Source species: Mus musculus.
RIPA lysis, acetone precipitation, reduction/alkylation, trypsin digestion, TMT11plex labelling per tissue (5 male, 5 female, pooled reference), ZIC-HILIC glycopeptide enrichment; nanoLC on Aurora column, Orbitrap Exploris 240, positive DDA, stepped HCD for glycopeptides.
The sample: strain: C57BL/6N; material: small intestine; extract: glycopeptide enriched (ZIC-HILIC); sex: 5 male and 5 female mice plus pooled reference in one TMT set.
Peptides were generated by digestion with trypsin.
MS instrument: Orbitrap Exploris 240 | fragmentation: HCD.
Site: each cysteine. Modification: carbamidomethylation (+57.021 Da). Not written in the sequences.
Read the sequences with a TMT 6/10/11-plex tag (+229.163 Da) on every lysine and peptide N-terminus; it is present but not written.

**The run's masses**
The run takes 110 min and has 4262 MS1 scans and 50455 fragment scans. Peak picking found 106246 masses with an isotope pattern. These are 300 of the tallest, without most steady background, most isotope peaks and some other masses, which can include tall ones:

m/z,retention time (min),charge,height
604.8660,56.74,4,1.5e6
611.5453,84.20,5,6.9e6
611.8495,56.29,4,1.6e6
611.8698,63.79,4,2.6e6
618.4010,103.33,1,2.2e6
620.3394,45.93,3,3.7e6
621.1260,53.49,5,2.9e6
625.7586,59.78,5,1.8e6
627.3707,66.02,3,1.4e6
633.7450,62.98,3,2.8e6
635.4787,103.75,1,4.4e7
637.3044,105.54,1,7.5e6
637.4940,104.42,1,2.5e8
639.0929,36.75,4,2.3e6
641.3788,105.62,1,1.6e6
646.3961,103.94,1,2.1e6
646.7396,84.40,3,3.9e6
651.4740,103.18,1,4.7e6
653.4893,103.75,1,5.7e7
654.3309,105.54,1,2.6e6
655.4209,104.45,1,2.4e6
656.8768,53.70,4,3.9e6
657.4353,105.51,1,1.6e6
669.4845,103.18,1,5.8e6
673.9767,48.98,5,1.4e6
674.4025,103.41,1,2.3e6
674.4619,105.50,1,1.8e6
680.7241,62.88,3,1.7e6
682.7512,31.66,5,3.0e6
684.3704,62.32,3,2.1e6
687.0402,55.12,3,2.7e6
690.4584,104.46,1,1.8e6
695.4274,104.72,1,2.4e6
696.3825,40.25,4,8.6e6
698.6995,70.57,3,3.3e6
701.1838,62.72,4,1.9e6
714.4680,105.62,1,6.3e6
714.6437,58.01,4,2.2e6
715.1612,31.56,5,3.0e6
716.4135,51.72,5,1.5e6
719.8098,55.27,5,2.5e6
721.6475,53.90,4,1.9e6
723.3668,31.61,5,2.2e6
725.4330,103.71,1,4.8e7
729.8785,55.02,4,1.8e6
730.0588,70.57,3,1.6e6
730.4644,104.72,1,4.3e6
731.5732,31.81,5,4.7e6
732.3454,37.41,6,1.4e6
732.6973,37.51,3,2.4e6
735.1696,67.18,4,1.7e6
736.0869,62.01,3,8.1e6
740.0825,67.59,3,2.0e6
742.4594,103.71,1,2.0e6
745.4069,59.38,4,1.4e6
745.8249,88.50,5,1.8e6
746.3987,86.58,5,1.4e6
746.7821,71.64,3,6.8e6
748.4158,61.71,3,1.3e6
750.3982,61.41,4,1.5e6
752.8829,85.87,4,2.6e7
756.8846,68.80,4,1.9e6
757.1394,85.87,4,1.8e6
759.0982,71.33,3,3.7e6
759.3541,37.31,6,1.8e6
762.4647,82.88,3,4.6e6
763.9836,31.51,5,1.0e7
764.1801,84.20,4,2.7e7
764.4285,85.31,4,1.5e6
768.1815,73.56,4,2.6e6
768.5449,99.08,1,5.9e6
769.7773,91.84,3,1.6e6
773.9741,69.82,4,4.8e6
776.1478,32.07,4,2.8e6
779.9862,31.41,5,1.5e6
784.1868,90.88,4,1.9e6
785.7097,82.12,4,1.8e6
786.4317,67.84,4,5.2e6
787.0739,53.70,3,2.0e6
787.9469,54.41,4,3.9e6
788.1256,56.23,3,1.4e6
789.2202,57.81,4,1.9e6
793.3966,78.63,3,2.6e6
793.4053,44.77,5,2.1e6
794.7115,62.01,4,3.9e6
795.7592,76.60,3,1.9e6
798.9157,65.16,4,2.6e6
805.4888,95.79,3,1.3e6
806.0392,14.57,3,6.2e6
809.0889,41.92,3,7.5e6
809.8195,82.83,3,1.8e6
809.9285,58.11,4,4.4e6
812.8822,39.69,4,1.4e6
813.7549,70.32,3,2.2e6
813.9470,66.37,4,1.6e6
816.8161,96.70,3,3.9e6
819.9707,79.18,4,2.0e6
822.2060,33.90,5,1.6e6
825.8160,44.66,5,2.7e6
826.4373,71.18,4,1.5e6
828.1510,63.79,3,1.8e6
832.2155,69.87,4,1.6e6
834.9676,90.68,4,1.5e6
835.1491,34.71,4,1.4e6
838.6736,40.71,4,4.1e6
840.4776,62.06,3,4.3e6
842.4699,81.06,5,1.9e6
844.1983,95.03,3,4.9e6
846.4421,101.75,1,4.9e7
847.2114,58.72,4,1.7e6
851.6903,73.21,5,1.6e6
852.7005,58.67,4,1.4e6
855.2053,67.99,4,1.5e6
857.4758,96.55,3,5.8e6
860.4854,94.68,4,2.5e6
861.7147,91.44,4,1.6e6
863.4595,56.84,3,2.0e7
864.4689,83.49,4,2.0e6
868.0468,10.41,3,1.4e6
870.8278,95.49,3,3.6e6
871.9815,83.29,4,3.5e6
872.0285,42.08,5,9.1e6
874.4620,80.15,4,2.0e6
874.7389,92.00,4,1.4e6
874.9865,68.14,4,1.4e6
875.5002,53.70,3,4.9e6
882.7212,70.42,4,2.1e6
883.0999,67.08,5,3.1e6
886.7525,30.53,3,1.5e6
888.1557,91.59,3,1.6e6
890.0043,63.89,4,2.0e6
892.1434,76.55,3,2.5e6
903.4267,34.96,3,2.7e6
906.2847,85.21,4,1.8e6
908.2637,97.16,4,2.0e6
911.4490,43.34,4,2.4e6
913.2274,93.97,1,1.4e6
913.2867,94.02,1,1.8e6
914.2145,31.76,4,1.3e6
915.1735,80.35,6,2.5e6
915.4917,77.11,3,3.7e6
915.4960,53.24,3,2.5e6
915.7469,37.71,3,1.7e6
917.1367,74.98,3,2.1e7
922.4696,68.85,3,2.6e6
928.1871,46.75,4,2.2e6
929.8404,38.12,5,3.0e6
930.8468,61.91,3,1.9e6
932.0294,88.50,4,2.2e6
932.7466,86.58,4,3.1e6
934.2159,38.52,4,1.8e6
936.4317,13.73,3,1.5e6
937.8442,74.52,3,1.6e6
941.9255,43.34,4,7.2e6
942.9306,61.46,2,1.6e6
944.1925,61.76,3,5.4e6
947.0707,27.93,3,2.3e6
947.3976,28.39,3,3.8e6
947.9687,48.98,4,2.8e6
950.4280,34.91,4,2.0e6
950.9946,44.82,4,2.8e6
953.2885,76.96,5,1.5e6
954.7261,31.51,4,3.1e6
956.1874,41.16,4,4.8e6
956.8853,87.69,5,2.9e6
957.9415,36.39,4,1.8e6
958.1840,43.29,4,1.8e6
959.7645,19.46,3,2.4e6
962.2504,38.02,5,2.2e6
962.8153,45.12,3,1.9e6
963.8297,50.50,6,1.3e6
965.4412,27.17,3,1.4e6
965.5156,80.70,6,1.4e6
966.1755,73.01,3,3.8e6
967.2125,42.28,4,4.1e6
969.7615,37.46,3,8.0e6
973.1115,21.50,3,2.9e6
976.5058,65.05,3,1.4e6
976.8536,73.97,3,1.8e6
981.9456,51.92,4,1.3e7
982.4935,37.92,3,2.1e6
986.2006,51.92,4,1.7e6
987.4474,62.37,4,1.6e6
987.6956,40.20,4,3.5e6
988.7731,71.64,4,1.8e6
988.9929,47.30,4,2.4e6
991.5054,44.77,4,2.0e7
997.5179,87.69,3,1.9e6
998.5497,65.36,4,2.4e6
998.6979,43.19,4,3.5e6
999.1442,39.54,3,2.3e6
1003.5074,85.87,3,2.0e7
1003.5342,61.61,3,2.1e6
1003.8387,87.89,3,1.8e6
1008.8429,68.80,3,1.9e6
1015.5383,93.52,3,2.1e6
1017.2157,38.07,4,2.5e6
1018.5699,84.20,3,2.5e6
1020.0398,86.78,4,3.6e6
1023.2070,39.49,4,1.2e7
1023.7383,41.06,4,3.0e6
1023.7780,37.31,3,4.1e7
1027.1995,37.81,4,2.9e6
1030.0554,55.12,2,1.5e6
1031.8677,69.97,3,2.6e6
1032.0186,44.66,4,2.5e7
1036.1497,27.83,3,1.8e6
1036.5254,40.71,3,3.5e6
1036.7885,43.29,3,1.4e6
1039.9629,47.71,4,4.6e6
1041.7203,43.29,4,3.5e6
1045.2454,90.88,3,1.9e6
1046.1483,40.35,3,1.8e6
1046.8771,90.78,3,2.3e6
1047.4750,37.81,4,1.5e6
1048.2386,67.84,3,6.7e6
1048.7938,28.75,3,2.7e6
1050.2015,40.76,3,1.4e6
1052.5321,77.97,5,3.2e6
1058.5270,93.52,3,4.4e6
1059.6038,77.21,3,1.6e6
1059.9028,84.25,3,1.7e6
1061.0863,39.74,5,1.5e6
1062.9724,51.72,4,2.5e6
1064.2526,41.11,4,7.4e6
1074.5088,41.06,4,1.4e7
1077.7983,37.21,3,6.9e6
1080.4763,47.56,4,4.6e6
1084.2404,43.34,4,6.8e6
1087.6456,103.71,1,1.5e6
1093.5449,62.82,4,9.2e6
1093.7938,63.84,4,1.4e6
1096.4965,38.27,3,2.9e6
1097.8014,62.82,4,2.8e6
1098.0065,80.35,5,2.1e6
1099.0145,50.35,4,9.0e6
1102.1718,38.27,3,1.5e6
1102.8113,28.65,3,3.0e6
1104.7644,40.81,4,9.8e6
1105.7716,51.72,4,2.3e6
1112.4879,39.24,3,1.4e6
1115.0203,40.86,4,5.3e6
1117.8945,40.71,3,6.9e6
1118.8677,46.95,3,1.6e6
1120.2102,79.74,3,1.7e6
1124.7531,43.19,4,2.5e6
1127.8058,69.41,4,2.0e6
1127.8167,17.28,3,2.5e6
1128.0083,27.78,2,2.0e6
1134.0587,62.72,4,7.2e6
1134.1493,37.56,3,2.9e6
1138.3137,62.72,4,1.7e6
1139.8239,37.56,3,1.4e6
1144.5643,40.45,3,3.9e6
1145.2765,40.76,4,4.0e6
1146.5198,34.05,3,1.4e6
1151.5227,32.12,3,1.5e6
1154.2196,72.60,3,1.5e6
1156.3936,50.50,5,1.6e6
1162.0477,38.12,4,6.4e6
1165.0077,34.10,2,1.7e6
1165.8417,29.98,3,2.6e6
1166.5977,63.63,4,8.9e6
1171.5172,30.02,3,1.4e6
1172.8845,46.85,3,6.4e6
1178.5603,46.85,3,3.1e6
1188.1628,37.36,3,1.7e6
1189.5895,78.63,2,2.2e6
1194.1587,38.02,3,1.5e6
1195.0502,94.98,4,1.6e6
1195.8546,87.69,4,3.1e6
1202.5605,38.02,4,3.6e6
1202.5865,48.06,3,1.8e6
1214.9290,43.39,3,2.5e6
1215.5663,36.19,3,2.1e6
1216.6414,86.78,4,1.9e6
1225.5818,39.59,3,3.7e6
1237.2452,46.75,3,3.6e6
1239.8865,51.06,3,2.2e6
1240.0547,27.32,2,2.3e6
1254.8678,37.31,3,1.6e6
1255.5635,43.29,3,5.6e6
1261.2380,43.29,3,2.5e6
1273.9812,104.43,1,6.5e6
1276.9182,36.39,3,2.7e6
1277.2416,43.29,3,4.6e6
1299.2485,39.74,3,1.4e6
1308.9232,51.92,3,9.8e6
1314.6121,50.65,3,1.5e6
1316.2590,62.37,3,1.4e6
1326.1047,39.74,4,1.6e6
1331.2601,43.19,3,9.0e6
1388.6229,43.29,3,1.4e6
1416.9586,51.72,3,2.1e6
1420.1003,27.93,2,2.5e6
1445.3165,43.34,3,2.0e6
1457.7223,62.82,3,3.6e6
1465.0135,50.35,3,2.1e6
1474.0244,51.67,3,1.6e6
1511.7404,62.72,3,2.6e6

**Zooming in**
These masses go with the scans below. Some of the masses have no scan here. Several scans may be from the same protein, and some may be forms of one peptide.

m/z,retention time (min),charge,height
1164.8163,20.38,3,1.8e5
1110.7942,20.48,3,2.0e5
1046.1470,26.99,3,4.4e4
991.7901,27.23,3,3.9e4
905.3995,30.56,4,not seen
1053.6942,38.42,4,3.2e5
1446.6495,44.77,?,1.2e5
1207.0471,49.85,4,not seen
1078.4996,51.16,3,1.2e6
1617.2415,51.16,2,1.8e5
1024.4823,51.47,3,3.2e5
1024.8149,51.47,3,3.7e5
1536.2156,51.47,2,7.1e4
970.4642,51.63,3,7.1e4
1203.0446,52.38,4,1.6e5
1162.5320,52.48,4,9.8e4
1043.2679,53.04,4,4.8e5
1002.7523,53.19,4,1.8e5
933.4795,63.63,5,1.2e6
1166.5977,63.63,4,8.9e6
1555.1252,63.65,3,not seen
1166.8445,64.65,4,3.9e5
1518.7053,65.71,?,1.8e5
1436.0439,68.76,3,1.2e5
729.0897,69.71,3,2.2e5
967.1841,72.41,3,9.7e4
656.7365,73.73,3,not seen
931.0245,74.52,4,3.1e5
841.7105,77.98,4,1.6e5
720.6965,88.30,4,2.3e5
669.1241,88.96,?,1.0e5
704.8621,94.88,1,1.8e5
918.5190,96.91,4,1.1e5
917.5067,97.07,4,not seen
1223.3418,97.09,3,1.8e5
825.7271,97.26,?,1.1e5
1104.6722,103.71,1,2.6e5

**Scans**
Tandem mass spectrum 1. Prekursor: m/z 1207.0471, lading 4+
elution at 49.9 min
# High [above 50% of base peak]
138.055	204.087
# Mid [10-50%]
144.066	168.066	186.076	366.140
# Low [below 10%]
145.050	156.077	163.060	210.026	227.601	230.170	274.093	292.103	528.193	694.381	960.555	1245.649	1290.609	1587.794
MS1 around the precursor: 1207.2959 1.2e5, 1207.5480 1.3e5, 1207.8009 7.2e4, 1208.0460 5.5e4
Peak assignments: none
Proposed peptides: no peptide assigned

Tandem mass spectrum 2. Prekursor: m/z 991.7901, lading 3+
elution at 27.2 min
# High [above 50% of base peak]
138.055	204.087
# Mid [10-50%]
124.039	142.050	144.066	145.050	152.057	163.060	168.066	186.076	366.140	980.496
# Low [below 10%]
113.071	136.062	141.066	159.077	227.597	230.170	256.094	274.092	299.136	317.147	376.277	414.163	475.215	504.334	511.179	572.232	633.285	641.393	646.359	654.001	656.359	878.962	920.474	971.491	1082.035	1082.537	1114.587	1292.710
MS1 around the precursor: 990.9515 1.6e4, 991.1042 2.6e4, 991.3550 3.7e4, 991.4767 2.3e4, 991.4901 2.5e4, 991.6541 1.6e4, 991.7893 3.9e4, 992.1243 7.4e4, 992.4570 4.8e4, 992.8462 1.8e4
Peak assignments: {"y1 +K": 376.277, "y2 +Q": 504.334, "y3 +H": 641.393, "y7": 1114.587, "HexNAc fragment": 138.055, "HexNAc fragment": 144.066, "HexNAc-2H2O": 168.066, "HexNAc-H2O": 186.076, "HexNAc": 204.087, "HexHexNAc": 366.140, "Y1(3+)": 654.001, "Y0(2+)": 878.962, "Y1(2+)": 980.496, "Y2(2+)": 1082.035, "internal PNDS": 414.163, "whole tag": 230.170, "Y2(2+)+i": 1082.537}
Proposed peptides:
1. SPNDSEAWHQK carrying about 1216 Da of N-glycan of unsettled composition (90%)
Source protein: Pre-B-cell leukemia transcription factor-interacting protein 1 (Pbxip1, Q3TVI8)

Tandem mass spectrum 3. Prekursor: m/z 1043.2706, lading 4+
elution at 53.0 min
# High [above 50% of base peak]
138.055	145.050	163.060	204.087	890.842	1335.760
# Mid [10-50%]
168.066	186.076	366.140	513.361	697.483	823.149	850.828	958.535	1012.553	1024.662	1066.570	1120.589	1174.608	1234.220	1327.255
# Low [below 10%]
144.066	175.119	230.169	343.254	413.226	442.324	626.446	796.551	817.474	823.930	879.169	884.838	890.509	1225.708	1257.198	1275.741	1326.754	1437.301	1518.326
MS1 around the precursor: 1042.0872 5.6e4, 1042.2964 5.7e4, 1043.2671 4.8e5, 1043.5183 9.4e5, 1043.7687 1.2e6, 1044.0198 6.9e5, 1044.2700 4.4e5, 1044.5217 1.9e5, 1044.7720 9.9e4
Peak assignments: {"y1 +R": 175.119, "y3 +HT": 413.226, "b1 +L": 343.254, "b2 +V": 442.324, "b3 +A": 513.361, "b4 +I": 626.446, "b5 +A": 697.483, "b6 +V": 796.551, "b8 +ID": 1024.662, "HexNAc fragment": 138.055, "HexNAc fragment": 144.066, "HexNAc-2H2O": 168.066, "HexNAc-H2O": 186.076, "HexNAc": 204.087, "HexHexNAc": 366.140, "Y0(3+)": 823.149, "Y1(3+)": 890.842, "Y2(3+)": 958.535, "Y3(3+)": 1012.553, "Y4(3+)": 1066.570, "Y5(3+)": 1120.589, "Y0(2+)": 1234.220, "Y1(2+)": 1335.760, "Y2(2+)": 1437.301, "Y3(2+)": 1518.326, "whole tag": 230.169}
Proposed peptides:
1. LVAIAVIDEKNTSLEHTR with an N-glycan of about 1703 Da, composition not settled (90%)
Source protein: Protein disulfide-isomerase TMX3 (Tmx3, Q8BXZ1)

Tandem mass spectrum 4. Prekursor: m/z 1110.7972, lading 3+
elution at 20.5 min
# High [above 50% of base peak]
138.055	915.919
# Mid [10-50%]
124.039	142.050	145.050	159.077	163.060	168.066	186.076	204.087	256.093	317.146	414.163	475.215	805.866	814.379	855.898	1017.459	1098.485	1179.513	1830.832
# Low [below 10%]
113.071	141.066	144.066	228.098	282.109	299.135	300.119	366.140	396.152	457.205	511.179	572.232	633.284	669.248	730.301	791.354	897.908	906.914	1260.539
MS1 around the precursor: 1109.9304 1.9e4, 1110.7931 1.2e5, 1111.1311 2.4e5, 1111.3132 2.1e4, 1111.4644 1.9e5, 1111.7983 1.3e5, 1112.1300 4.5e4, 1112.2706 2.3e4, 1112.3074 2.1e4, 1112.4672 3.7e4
Peak assignments: none
Proposed peptides: unassigned

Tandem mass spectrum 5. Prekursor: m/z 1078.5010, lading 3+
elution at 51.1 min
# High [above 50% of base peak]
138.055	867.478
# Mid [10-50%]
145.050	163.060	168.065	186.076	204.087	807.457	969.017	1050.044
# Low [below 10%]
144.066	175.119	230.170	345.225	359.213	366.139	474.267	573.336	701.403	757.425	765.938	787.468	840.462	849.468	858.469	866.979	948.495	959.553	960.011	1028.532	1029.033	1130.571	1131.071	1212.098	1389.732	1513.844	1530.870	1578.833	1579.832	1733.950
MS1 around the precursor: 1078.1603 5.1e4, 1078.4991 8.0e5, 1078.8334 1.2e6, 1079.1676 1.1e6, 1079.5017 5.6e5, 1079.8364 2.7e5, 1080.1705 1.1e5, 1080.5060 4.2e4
Peak assignments: {"y1 +R": 175.119, "y3 +LG": 345.225, "y4 +E": 474.267, "y5 +V": 573.336, "y7 +TL": 787.468, "y9 +TA": 959.553, "b1 +E": 359.213, "HexNAc fragment": 138.055, "HexNAc fragment": 144.066, "HexNAc-2H2O": 168.065, "HexNAc-H2O": 186.076, "HexNAc": 204.087, "HexHexNAc": 366.139, "Y0(2+)": 765.938, "Y1(2+)": 867.478, "Y2(2+)": 969.017, "Y3(2+)": 1050.044, "Y4(2+)": 1131.071, "Y5(2+)": 1212.098, "Y0": 1530.870, "Y1": 1733.950, "whole tag": 230.170}
Proposed peptides:
1. ENVTATLVELGR plus an N-glycan near 1703 Da; its composition is open (90%)
Source protein: UDP-glucuronosyltransferase 1A1 (Ugt1a1, Q63886)

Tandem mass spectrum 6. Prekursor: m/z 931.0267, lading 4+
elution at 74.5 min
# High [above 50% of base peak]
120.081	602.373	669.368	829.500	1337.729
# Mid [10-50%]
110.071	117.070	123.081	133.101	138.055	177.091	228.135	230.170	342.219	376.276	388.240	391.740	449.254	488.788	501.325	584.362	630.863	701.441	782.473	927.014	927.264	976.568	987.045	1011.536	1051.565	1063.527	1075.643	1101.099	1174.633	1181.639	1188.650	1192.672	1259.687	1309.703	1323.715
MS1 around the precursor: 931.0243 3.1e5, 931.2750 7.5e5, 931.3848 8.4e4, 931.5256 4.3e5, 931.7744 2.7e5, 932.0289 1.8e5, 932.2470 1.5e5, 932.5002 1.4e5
Peak assignments: {"y1 +K": 376.276, "y4 +SYR": 782.473, "y4(2+)": 391.740, "y5(2+) +D": 449.254, "y9": 1337.729, "y9(2+)": 669.368, "y12(2+) +KYD": 987.045, "y13(2+) +E": 1051.565, "y14(2+) +V": 1101.099, "y15(2+) +F": 1174.633, "y17(2+) +GI": 1259.687, "y18(2+) +Q": 1323.715, "b2 +SA": 388.240, "b3 +L": 501.325, "b4 +T": 602.373, "b5 +V": 701.441, "b6 +Q": 829.500, "b7 +F": 976.568, "b8 +V": 1075.643, "b17(2+)": 1192.672, "b4-18": 584.362, "internal VQ": 228.135, "immonium F": 120.081, "whole tag": 230.170}
Proposed peptides:
1. SALTVQFVQGIFVEKYDPTIEDSYRK (99%)
Source protein: Ras-related protein Rap-1A (Rap1a, P62835) (or a close relative)

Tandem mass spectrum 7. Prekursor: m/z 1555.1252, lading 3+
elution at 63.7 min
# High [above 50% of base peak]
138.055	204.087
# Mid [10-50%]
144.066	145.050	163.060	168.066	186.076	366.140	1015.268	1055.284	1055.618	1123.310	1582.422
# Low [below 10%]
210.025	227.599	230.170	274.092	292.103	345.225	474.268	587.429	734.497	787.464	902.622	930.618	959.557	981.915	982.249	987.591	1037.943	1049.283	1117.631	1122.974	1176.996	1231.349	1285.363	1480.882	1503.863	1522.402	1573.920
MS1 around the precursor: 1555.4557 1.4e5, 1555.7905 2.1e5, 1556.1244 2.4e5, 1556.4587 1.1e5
Peak assignments: {"y3 +LGR": 345.225, "y4 +E": 474.268, "y7 +TLV": 787.464, "y9 +TA": 959.557, "b1 +K": 587.429, "b2 +F": 734.497, "b4 +PV": 930.618, "a4": 902.622, "HexNAc fragment": 138.055, "HexNAc fragment": 144.066, "HexNAc-2H2O": 168.066, "HexNAc-H2O": 186.076, "HexNAc": 204.087, "HexHexNAc": 366.140, "Y0(3+)": 987.591, "Y1(3+)": 1055.284, "Y2(3+)": 1122.974, "Y3(3+)": 1176.996, "Y0(2+)": 1480.882, "Y1(2+)": 1582.422, "whole tag": 230.170, "Y1(3+)+i": 1055.618, "Y2(3+)+i": 1123.310}
Proposed peptides:
1. KFPVPFQKENVTATLVELGR with an N-glycan of about 1703 Da, composition not settled (90%)
Source protein: UDP-glucuronosyltransferase 1A1 (Ugt1a1, Q63886)

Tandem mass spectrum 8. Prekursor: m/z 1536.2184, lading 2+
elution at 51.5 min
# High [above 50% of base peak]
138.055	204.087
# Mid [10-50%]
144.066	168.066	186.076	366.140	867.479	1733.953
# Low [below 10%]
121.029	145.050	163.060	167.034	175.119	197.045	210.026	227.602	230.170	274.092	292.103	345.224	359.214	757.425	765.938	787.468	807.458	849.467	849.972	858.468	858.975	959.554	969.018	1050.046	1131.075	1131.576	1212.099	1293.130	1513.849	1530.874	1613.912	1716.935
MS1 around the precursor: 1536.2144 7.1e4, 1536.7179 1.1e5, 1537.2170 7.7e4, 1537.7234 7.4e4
Peak assignments: {"y1 +R": 175.119, "y3 +LG": 345.224, "y7": 787.468, "y9 +TA": 959.554, "b1 +E": 359.214, "HexNAc fragment": 138.055, "HexNAc fragment": 144.066, "HexNAc-2H2O": 168.066, "HexNAc-H2O": 186.076, "HexNAc": 204.087, "HexHexNAc": 366.140, "Y0(2+)": 765.938, "Y1(2+)": 867.479, "Y2(2+)": 969.018, "Y3(2+)": 1050.046, "Y4(2+)": 1131.075, "Y5(2+)": 1212.099, "Y0": 1530.874, "Y1": 1733.953, "whole tag": 230.170, "Y4(2+)+i": 1131.576}
Proposed peptides:
1. ENVTATLVELGR with an N-glycan of about 1541 Da, composition not settled (90%)
Source protein: UDP-glucuronosyltransferase 1A1 (Ugt1a1, Q63886)

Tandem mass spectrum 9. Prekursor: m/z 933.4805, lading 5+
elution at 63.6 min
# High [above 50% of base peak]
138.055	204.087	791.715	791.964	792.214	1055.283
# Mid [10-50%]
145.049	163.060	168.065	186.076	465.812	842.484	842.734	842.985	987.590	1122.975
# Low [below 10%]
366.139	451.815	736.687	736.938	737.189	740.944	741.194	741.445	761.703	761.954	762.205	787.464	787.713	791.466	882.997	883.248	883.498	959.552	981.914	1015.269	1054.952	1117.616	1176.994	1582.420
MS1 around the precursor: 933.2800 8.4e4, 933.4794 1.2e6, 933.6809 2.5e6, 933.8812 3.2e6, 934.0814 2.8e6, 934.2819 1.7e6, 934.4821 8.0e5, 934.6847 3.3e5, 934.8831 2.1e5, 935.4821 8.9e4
Peak assignments: none
Proposed peptides: unassigned

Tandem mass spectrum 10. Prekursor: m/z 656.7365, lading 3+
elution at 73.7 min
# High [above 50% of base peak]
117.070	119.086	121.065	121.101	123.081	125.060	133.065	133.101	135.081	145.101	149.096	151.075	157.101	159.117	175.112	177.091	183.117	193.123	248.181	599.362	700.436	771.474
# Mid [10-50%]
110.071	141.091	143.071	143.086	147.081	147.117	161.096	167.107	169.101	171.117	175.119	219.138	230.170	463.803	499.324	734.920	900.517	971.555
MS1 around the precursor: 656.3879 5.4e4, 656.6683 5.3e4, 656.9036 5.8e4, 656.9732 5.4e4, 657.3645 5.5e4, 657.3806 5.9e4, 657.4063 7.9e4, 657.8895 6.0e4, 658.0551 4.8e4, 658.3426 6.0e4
Peak assignments: {"y1 +R": 175.119, "y6": 700.436, "y7 +A": 771.474, "y8 +E": 900.517, "y9 +A": 971.555, "b6(2+)": 463.803, "b7(2+) +A": 499.324, "b9(2+) +AE": 599.362, "b12(2+) +AAE": 734.920, "whole tag": 230.170}
Proposed peptides:
1. RQVLLSAAEAAEVILR (90%)
Source protein: T-complex protein 1 subunit beta (Cct2, P80314)

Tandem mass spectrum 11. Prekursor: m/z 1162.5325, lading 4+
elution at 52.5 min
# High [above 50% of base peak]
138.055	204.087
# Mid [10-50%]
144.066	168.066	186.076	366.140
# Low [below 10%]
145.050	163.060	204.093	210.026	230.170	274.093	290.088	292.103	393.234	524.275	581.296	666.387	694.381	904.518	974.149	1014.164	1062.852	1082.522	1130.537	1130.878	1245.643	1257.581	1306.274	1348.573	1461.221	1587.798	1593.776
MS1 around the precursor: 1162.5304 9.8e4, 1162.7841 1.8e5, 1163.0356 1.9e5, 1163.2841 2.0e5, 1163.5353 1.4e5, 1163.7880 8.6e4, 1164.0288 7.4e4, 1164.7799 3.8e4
Peak assignments: {"b1 +Y": 393.234, "b2 +M": 524.275, "b3 +G": 581.296, "b4 +L": 694.381, "b6 +PI": 904.518, "b9 +PED": 1245.643, "b12 +NLD": 1587.798, "a4": 666.387, "HexNAc fragment": 138.055, "HexNAc fragment": 144.066, "HexNAc-2H2O": 168.066, "HexNAc-H2O": 186.076, "HexNAc": 204.087, "HexHexNAc": 366.140, "Y1(3+)": 1014.164, "Y1+Fuc(3+)": 1062.852, "Y2+Fuc(3+)": 1130.537, "Y1+Fuc(2+)": 1593.776, "whole tag": 230.170, "Y2+Fuc(3+)+i": 1130.878}
Proposed peptides:
1. YMGLPIPEDNLDHYRNSTVMSR carrying about 1810 Da of N-glycan of unsettled composition (90%)
Source protein: Dipeptidyl peptidase 4 (Dpp4, P28843)

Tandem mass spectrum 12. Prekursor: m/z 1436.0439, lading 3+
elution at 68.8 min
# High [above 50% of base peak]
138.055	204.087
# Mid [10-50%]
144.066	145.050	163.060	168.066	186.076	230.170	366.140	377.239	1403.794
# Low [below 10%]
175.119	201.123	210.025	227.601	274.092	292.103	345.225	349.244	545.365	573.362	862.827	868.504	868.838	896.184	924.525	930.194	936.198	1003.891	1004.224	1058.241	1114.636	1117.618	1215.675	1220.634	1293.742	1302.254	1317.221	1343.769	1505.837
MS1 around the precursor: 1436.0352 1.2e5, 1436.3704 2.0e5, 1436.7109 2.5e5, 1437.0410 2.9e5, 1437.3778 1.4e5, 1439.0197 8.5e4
Peak assignments: {"y1 +R": 175.119, "y3 +LG": 345.225, "b1 +F": 377.239, "b3 +PV": 573.362, "a1": 349.244, "a3": 545.365, "HexNAc fragment": 138.055, "HexNAc fragment": 144.066, "HexNAc-2H2O": 168.066, "HexNAc-H2O": 186.076, "HexNAc": 204.087, "HexHexNAc": 366.140, "Y0(3+)": 868.504, "Y1(3+)": 936.198, "Y2(3+)": 1003.891, "Y0(2+)": 1302.254, "Y1(2+)": 1403.794, "internal VT": 201.123, "whole tag": 230.170, "Y0(3+)+i": 868.838, "Y2(3+)+i": 1004.224}
Proposed peptides:
1. FPVPFQKENVTATLVELGR plus an N-glycan near 1703 Da; its composition is open (90%)
Source protein: UDP-glucuronosyltransferase 1A1 (Ugt1a1, Q63886)

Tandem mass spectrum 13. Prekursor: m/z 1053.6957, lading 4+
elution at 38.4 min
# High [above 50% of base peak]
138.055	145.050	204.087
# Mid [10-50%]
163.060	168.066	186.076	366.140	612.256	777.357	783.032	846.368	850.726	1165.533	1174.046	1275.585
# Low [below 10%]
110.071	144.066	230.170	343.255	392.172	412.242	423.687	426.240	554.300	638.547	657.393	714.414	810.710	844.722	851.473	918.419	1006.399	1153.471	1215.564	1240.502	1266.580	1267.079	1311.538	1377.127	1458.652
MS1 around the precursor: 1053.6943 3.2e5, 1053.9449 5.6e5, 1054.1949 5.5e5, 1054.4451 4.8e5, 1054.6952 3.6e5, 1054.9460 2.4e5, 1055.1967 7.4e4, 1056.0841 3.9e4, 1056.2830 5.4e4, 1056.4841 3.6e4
Peak assignments: {"y3 +GCR": 392.172, "y5 +GY": 612.256, "y7 +PH": 846.368, "y7(2+)": 423.687, "y8 +C": 1006.399, "y9 +F": 1153.471, "y10 +S": 1240.502, "y11 +A": 1311.538, "b1 +I": 343.255, "b3 +WQ": 657.393, "b4 +G": 714.414, "b5 +H": 851.473, "b5(2+)": 426.240, "b8(2+) +ANA": 554.300, "HexNAc fragment": 138.055, "HexNAc fragment": 144.066, "HexNAc-2H2O": 168.066, "HexNAc-H2O": 186.076, "HexNAc": 204.087, "HexHexNAc": 366.140, "Y0(3+)": 783.032, "Y1(3+)": 850.726, "Y2(3+)": 918.419, "Y0(2+)": 1174.046, "Y1(2+)": 1275.585, "Y2(2+)": 1377.127, "immonium H": 110.071, "whole tag": 230.170}
Proposed peptides:
1. IWQGHANASFCPHGYGCR plus an N-glycan near 1865 Da; its composition is open (90%)
Source protein: Laminin subunit alpha-5 (Lama5, Q61001)

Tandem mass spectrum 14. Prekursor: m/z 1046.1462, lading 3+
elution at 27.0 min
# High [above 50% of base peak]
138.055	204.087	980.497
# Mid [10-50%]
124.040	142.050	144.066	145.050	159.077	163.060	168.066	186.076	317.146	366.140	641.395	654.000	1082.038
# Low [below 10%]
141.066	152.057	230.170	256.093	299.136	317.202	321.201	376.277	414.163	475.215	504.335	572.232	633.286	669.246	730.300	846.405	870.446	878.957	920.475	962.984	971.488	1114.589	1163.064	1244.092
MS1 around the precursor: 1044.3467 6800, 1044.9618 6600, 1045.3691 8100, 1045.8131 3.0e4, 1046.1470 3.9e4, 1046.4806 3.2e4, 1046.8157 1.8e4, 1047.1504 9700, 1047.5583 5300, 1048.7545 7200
Peak assignments: {"y1 +K": 376.277, "y2 +Q": 504.335, "y3 +H": 641.395, "y3(2+)": 321.201, "y7": 1114.589, "b1 +S": 317.202, "HexNAc fragment": 138.055, "HexNAc fragment": 144.066, "HexNAc-2H2O": 168.066, "HexNAc-H2O": 186.076, "HexNAc": 204.087, "HexHexNAc": 366.140, "Y1(3+)": 654.000, "Y0(2+)": 878.957, "Y1(2+)": 980.497, "Y2(2+)": 1082.038, "Y3(2+)": 1163.064, "Y4(2+)": 1244.092, "internal PNDS": 414.163, "whole tag": 230.170}
Proposed peptides:
1. SPNDSEAWHQK carrying about 1379 Da of N-glycan of unsettled composition, taking the precursor as the M+1 isotope peak (90%)
Source protein: Pre-B-cell leukemia transcription factor-interacting protein 1 (Pbxip1, Q3TVI8)

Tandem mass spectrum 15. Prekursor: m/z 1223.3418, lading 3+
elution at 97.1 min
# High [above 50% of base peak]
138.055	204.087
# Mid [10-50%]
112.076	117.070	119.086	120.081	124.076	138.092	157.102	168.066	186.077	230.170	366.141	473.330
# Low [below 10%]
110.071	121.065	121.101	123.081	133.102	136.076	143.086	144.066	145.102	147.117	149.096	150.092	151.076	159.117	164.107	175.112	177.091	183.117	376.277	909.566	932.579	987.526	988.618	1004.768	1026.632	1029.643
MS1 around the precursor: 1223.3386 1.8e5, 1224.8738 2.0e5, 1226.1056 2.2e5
Peak assignments: {"y1 +K": 376.277, "y2 +P": 473.330, "b7": 987.526, "immonium F": 120.081, "whole tag": 230.170}
Proposed peptides:
1. IEGLTDEFEELEFLSTINVGLTSISNLPK picked at isotope +1 (50%)
2. FIFM[Oxidation]RVFFLLNITLLMANFIGPRCFWR (10%)
3. IEGLTDEFEELEFLSTIN[Deamidated]VGLTSISNLPK (5%)
4. another sequence or form (35%)
Source protein: Acidic leucine-rich nuclear phosphoprotein 32 family member A (Anp32a, O35381), if the peptide is right

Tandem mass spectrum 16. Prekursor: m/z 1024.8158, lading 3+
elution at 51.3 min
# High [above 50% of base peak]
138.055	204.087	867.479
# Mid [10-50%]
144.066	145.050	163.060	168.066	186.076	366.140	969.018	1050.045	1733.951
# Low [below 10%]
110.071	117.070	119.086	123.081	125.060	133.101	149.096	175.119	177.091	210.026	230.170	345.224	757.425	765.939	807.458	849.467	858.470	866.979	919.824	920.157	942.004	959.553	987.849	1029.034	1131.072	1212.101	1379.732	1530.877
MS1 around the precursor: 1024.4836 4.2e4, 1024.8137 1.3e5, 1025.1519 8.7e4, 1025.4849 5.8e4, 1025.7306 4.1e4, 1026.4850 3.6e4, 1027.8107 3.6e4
Peak assignments: {"y1 +R": 175.119, "y3 +LG": 345.224, "y9": 959.553, "HexNAc fragment": 138.055, "HexNAc fragment": 144.066, "HexNAc-2H2O": 168.066, "HexNAc-H2O": 186.076, "HexNAc": 204.087, "HexHexNAc": 366.140, "Y0(2+)": 765.939, "Y1(2+)": 867.479, "Y2(2+)": 969.018, "Y3(2+)": 1050.045, "Y4(2+)": 1131.072, "Y5(2+)": 1212.101, "Y0": 1530.877, "Y1": 1733.951, "whole tag": 230.170}
Proposed peptides:
1. ENVTATLVELGR with an N-glycan of about 1541 Da, composition not settled, taking the precursor as the M+1 isotope peak (90%)
Source protein: UDP-glucuronosyltransferase 1A1 (Ugt1a1, Q63886)

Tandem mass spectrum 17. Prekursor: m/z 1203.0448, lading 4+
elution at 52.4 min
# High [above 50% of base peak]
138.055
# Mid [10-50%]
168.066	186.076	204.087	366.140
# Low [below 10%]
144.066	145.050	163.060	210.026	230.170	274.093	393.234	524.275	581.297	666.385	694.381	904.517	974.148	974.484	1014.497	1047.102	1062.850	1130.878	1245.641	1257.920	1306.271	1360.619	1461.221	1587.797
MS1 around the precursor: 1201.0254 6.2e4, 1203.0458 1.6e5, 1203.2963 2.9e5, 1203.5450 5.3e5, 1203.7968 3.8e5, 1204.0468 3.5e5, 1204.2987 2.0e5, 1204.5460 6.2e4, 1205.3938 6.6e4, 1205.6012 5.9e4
Peak assignments: none
Proposed peptides: no reliable match

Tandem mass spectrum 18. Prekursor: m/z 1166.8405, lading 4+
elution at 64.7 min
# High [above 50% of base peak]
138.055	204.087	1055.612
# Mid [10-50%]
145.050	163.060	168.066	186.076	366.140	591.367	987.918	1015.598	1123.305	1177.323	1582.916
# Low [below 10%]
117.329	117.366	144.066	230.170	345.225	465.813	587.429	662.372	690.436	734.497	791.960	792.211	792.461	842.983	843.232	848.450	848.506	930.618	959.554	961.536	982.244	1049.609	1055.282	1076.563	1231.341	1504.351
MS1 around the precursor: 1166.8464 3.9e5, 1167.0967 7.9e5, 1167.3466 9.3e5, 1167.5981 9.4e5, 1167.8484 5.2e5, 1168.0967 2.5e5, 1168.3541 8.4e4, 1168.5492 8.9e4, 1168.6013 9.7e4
Peak assignments: none
Proposed peptides: none found

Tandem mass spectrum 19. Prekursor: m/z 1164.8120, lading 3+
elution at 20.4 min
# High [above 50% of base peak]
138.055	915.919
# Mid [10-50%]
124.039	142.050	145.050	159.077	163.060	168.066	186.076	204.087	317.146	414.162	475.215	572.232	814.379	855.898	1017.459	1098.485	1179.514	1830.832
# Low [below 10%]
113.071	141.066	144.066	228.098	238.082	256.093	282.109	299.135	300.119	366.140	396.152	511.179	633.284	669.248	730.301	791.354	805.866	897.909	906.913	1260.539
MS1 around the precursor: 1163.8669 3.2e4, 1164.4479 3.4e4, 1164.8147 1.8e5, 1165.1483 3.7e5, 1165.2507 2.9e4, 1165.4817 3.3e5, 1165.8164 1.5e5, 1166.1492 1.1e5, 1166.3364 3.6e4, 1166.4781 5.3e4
Peak assignments: none
Proposed peptides: unknown

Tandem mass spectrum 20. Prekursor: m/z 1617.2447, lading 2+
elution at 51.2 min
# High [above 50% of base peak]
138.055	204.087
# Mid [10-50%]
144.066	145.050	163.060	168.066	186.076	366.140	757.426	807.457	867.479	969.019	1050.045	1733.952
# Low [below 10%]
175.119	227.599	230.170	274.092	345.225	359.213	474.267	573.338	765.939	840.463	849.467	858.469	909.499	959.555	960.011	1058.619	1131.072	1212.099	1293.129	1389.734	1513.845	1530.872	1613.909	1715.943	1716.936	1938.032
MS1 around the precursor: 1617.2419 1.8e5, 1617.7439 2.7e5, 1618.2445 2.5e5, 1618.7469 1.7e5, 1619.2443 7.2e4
Peak assignments: {"y1 +R": 175.119, "y3 +LG": 345.225, "y4 +E": 474.267, "y5 +V": 573.338, "y9": 959.555, "y10 +V": 1058.619, "b1 +E": 359.213, "HexNAc fragment": 138.055, "HexNAc fragment": 144.066, "HexNAc-2H2O": 168.066, "HexNAc-H2O": 186.076, "HexNAc": 204.087, "HexHexNAc": 366.140, "Y0(2+)": 765.939, "Y1(2+)": 867.479, "Y2(2+)": 969.019, "Y3(2+)": 1050.045, "Y4(2+)": 1131.072, "Y5(2+)": 1212.099, "Y0": 1530.872, "Y1": 1733.952, "whole tag": 230.170}
Proposed peptides:
1. ENVTATLVELGR plus an N-glycan near 1703 Da; its composition is open (90%)
Source protein: UDP-glucuronosyltransferase 1A1 (Ugt1a1, Q63886)

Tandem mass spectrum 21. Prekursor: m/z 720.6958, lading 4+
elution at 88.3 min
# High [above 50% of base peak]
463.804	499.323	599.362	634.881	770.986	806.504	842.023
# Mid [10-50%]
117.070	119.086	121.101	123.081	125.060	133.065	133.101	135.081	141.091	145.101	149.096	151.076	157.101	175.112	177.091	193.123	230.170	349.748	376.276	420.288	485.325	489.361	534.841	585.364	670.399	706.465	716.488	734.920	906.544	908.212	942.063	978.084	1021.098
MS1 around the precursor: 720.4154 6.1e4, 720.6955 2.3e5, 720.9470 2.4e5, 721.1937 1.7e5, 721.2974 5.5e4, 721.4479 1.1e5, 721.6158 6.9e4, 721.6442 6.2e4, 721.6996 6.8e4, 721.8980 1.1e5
Against scan 10, this peptide measures about 911.57 Da heavier. Recurring here: scan 10's b6(2+), b7(2+), b9(2+) and b12(2+).
Peak assignments: {"y1 +K": 376.276, "y2 +I": 489.361, "y4 +NI": 716.488, "y10(2+)": 706.465, "y11(2+) +E": 770.986, "y12(2+) +A": 806.504, "y13(2+) +A": 842.023, "y14(2+) +E": 906.544, "y15(2+) +A": 942.063, "y17(2+) +SA": 1021.098, "b5(2+)": 420.288, "b6(2+) +S": 463.804, "b7(2+) +A": 499.323, "b8(2+) +A": 534.841, "b9(2+) +E": 599.362, "b10(2+) +A": 634.881, "b11(2+) +A": 670.399, "b12(2+) +E": 734.920, "whole tag": 230.170}
Proposed peptides:
1. RQVLLSAAEAAEVILRVDNIIK (99%)
Source protein: T-complex protein 1 subunit beta (Cct2, P80314)

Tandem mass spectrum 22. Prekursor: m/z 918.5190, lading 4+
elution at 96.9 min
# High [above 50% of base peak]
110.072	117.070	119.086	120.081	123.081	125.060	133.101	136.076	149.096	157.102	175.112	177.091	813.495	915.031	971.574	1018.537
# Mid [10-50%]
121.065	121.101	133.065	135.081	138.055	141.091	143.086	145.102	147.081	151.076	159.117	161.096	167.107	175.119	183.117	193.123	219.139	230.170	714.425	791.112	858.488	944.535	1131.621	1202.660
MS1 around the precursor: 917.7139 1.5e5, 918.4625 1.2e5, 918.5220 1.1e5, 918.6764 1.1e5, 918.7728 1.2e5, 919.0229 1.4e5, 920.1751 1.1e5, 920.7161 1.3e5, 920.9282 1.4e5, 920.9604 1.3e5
Peak assignments: {"y1 +R": 175.119, "y9": 1018.537, "y10 +L": 1131.621, "y11 +A": 1202.660, "b4": 714.425, "b5 +V": 813.495, "b6 +M": 944.535, "b11(2+)": 858.488, "b12(2+) +L": 915.031, "b13(2+) +I": 971.574, "immonium H": 110.072, "immonium F": 120.081, "whole tag": 230.170}
Proposed peptides:
1. LIEEVMIGEDKLIHFSGVALGEACTIVLR (90%)
Source protein: T-complex protein 1 subunit beta (Cct2, P80314)

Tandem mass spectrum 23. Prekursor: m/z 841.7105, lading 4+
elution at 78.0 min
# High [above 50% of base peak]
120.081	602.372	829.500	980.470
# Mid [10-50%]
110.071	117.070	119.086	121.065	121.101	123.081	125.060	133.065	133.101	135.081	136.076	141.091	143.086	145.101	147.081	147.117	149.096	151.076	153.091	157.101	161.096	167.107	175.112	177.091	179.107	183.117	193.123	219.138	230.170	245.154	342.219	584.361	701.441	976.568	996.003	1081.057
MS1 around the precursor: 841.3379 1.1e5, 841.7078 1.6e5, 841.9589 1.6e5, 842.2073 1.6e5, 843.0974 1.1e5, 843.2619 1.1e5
Compared with scan 6, the neutral mass is about 357.26 Da lighter. Shared peaks include that scan's b4, b5, b6 and b7. Moved by the same mass, divided by the ion's charge: scan 6's y9 to 980.470 (y8 here), y15(2+) to 996.003 (y14(2+) here), y17(2+) to 1081.057 (y16(2+) here).
Peak assignments: {"y8": 980.470, "y14(2+)": 996.003, "y16(2+) +GI": 1081.057, "b4": 602.372, "b5 +V": 701.441, "b6 +Q": 829.500, "b7 +F": 976.568, "b4-18": 584.361, "immonium F": 120.081, "immonium Y": 136.076, "whole tag": 230.170}
Proposed peptides:
1. SALTVQFVQGIFVEKYDPTIEDSYR (90%)
Source protein: Ras-related protein Rap-1A (Rap1a, P62835) (or a close relative)

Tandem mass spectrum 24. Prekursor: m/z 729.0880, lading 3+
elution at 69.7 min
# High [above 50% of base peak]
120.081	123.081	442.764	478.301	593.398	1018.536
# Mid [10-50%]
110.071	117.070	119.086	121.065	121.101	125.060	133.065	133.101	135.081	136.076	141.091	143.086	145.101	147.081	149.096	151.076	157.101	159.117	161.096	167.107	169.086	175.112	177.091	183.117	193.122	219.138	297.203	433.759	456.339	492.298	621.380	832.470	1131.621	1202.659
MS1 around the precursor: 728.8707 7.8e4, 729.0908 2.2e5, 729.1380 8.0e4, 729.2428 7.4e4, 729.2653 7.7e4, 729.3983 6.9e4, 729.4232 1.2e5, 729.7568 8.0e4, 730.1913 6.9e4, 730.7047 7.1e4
Relative to scan 22, this peptide measures about 1485.80 Da lighter. Recurring here: that scan's y9, y10 and y11.
Peak assignments: {"y7": 832.470, "y9 +GE": 1018.536, "y10 +L": 1131.621, "y11 +A": 1202.659, "b2 +LI": 456.339, "b3 +H": 593.398, "b3(2+)": 297.203, "b6(2+) +FSG": 442.764, "b7(2+) +V": 492.298, "b6-18(2+)": 433.759, "immonium H": 110.071, "immonium F": 120.081}
Proposed peptides:
1. LIHFSGVALGEACTIVLR (90%)
Source protein: T-complex protein 1 subunit beta (Cct2, P80314)

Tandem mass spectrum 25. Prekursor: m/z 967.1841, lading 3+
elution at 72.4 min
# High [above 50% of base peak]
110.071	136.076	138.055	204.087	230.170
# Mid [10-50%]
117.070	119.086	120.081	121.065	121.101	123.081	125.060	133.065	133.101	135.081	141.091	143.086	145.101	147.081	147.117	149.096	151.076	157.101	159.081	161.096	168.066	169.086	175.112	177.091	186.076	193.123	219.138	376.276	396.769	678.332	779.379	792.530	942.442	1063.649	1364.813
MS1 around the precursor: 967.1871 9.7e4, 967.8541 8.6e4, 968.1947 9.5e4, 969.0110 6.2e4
Peak assignments: {"y4": 792.530, "y4(2+)": 396.769, "y7 +GVD": 1063.649, "y10 +STI": 1364.813, "b4": 678.332, "b5 +T": 779.379, "b6 +Y": 942.442, "immonium F": 120.081, "immonium Y": 136.076, "whole tag": 230.170}
Proposed peptides:
1. FADDTYTESYISTIGVDFKIR (90%)
Source protein: Ras-related protein Rab-1A (Rab1a, P62821) (or a close relative)

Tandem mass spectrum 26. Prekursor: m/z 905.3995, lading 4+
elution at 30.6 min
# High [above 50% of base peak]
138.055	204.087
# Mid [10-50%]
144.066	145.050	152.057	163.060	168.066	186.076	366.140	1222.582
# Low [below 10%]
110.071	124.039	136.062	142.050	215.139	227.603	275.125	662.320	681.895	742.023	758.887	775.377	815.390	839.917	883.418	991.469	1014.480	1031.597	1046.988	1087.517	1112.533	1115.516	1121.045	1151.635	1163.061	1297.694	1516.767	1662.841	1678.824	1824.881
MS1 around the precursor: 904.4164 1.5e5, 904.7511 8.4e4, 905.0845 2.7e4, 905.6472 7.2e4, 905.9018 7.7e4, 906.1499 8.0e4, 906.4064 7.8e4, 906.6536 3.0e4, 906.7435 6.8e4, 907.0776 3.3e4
Peak assignments: none
Proposed peptides: none found

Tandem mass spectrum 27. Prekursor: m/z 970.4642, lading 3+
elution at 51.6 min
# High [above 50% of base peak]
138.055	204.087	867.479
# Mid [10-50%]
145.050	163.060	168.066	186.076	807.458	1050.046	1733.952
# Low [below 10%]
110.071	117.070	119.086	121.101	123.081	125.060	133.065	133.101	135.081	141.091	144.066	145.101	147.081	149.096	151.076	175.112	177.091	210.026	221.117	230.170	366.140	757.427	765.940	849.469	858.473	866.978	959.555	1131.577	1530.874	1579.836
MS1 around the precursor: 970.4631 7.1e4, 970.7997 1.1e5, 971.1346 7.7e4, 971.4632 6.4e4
Peak assignments: none
Proposed peptides: no peptide assigned

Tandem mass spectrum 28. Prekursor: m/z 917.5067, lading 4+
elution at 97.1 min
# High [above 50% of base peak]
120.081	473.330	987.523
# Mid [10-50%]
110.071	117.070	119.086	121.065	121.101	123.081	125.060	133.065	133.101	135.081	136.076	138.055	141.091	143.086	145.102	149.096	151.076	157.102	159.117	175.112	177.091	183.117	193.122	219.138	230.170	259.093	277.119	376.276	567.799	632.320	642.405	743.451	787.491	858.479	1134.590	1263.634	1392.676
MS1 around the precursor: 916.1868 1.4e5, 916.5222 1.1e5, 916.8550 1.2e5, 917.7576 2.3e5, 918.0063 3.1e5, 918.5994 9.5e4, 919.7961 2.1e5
Peak assignments: {"y1 +K": 376.276, "y2 +P": 473.330, "y5 +SNL": 787.491, "b4": 642.405, "b5 +T": 743.451, "b6 +D": 858.479, "b7 +E": 987.523, "b8 +F": 1134.590, "b9 +E": 1263.634, "b10 +E": 1392.676, "internal EE": 259.093, "internal EF": 277.119, "immonium F": 120.081, "whole tag": 230.170}
Proposed peptides:
1. IEGLTDEFEELEFLSTINVGLTSISNLPK (90%)
Source protein: Acidic leucine-rich nuclear phosphoprotein 32 family member A (Anp32a, O35381)

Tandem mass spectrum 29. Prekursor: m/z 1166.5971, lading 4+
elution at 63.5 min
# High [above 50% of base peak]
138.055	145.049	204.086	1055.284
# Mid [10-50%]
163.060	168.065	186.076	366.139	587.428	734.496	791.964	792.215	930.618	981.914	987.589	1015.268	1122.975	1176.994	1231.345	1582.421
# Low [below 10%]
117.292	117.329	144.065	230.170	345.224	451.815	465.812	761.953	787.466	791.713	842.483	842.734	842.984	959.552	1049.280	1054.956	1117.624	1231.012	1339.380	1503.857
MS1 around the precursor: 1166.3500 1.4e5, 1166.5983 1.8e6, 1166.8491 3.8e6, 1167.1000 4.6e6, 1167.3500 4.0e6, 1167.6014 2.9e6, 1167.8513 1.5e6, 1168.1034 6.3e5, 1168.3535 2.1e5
Peak assignments: {"y3 +LGR": 345.224, "y7": 787.466, "y9 +TA": 959.552, "b1 +K": 587.428, "b2 +F": 734.496, "b4 +PV": 930.618, "b4(2+)": 465.812, "HexNAc fragment": 138.055, "HexNAc fragment": 144.065, "HexNAc-2H2O": 168.065, "HexNAc-H2O": 186.076, "HexNAc": 204.086, "HexHexNAc": 366.139, "Y1(4+)": 791.713, "Y2(4+)": 842.483, "Y0(3+)": 987.589, "Y1(3+)": 1055.284, "Y2(3+)": 1122.975, "Y3(3+)": 1176.994, "Y4(3+)": 1231.012, "Y1(2+)": 1582.421, "whole tag": 230.170, "Y1(4+)+i": 791.964, "Y1(4+)+2i": 792.215, "Y2(4+)+i": 842.734, "Y2(4+)+2i": 842.984, "Y4(3+)+i": 1231.345}
Proposed peptides:
1. KFPVPFQKEN[Glycan:HexNAc2Hex8]VTATLVELGR (90%)
Source protein: UDP-glucuronosyltransferase 1A1 (Ugt1a1, Q63886)

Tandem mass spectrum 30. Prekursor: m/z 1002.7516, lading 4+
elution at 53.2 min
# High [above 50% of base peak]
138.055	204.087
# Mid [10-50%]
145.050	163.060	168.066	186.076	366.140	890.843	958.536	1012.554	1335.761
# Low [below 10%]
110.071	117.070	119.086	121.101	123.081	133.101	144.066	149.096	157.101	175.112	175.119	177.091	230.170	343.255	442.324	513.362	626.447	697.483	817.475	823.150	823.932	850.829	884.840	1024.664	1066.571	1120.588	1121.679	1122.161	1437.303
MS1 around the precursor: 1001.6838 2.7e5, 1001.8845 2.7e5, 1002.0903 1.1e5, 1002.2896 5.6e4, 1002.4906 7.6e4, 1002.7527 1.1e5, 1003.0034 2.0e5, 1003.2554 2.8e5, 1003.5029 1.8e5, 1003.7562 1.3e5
Peak assignments: {"y1 +R": 175.119, "b1 +L": 343.255, "b2 +V": 442.324, "b3 +A": 513.362, "b4 +I": 626.447, "b5 +A": 697.483, "b8 +VID": 1024.664, "HexNAc fragment": 138.055, "HexNAc fragment": 144.066, "HexNAc-2H2O": 168.066, "HexNAc-H2O": 186.076, "HexNAc": 204.087, "HexHexNAc": 366.140, "Y0(3+)": 823.150, "Y1(3+)": 890.843, "Y2(3+)": 958.536, "Y3(3+)": 1012.554, "Y4(3+)": 1066.571, "Y5(3+)": 1120.588, "Y1(2+)": 1335.761, "Y2(2+)": 1437.303, "immonium H": 110.071, "whole tag": 230.170}
Proposed peptides:
1. LVAIAVIDEKN[Glycan:HexNAc2Hex7]TSLEHTR (90%)
Source protein: Protein disulfide-isomerase TMX3 (Tmx3, Q8BXZ1)

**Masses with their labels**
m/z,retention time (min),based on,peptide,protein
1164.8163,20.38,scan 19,unlabelled,-
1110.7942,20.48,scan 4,unlabelled,-
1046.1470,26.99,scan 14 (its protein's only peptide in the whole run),"SPNDSEAWHQK carrying about 1379 Da of N-glycan of unsettled composition, taking the precursor as the M+1 isotope peak",Pbxip1 (rests on one peptide)
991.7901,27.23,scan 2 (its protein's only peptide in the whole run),"SPNDSEAWHQK with an N-glycan of about 1216 Da, composition not settled",Pbxip1 (rests on one peptide)
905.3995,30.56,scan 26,unlabelled,-
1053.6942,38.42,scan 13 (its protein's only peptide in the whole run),IWQGHANASFCPHGYGCR plus an N-glycan near 1865 Da; its composition is open,Lama5 (rests on one peptide)
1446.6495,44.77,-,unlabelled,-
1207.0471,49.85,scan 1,unlabelled,-
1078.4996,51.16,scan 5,"ENVTATLVELGR, glycosylated (about 1703 Da of glycan, composition uncertain)",Ugt1a1
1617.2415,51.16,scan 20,"ENVTATLVELGR, glycosylated (about 1703 Da of glycan, composition uncertain)",Ugt1a1
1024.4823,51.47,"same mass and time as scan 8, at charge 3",ENVTATLVELGR carrying about 1541 Da of N-glycan of unsettled composition,Ugt1a1
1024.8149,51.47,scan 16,"ENVTATLVELGR, glycosylated (about 1541 Da of glycan, composition uncertain), taking the precursor as the M+1 isotope peak",Ugt1a1
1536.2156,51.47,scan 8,"ENVTATLVELGR with an N-glycan of about 1541 Da, composition not settled",Ugt1a1
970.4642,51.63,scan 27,unlabelled,-
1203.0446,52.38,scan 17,unlabelled,-
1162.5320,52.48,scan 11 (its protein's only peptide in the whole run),"YMGLPIPEDNLDHYRNSTVMSR with an N-glycan of about 1810 Da, composition not settled",Dpp4 (rests on one peptide)
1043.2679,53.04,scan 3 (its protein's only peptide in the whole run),"LVAIAVIDEKNTSLEHTR, glycosylated (about 1703 Da of glycan, composition uncertain)",Tmx3 (rests on one peptide)
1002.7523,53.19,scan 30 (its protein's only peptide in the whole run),LVAIAVIDEKN[Glycan:HexNAc2Hex7]TSLEHTR,Tmx3 (rests on one peptide)
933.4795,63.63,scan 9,unlabelled,-
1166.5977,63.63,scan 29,KFPVPFQKEN[Glycan:HexNAc2Hex8]VTATLVELGR,Ugt1a1
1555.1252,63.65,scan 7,"KFPVPFQKENVTATLVELGR with an N-glycan of about 1703 Da, composition not settled",Ugt1a1
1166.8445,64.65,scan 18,unlabelled,-
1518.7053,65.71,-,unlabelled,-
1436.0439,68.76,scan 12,"FPVPFQKENVTATLVELGR, glycosylated (about 1703 Da of glycan, composition uncertain)",Ugt1a1
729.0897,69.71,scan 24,LIHFSGVALGEACTIVLR,Cct2
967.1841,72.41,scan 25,FADDTYTESYISTIGVDFKIR,Rab1a (or a close relative)
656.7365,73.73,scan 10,RQVLLSAAEAAEVILR,Cct2
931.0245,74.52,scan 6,SALTVQFVQGIFVEKYDPTIEDSYRK,Rap1a (or a close relative)
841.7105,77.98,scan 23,SALTVQFVQGIFVEKYDPTIEDSYR,Rap1a (or a close relative)
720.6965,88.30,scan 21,RQVLLSAAEAAEVILRVDNIIK,Cct2
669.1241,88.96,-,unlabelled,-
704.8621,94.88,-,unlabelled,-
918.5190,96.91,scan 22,LIEEVMIGEDKLIHFSGVALGEACTIVLR,Cct2
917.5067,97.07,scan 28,IEGLTDEFEELEFLSTINVGLTSISNLPK,Anp32a
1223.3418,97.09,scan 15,IEGLTDEFEELEFLSTINVGLTSISNLPK picked at isotope +1 (uncertain),"Anp32a, if the peptide is right"
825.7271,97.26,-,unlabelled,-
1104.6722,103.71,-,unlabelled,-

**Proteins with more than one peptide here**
- Scans 5, 7, 8, 12, 16, 20 and 29: 3 peptides of UDP-glucuronosyltransferase 1A1 (Ugt1a1, Q63886). These scans cover residues 80-99 of its 535 residues.
- Scans 6 and 23: 2 peptides of Ras-related protein Rap-1A (Rap1a, P62835). These scans cover residues 17-42 of its 184 residues. Each could also come from a close relative.
- Scans 10, 21, 22 and 24: 4 peptides of T-complex protein 1 subunit beta (Cct2, P80314). These scans cover residues 348-376 and 501-522 of its 535 residues.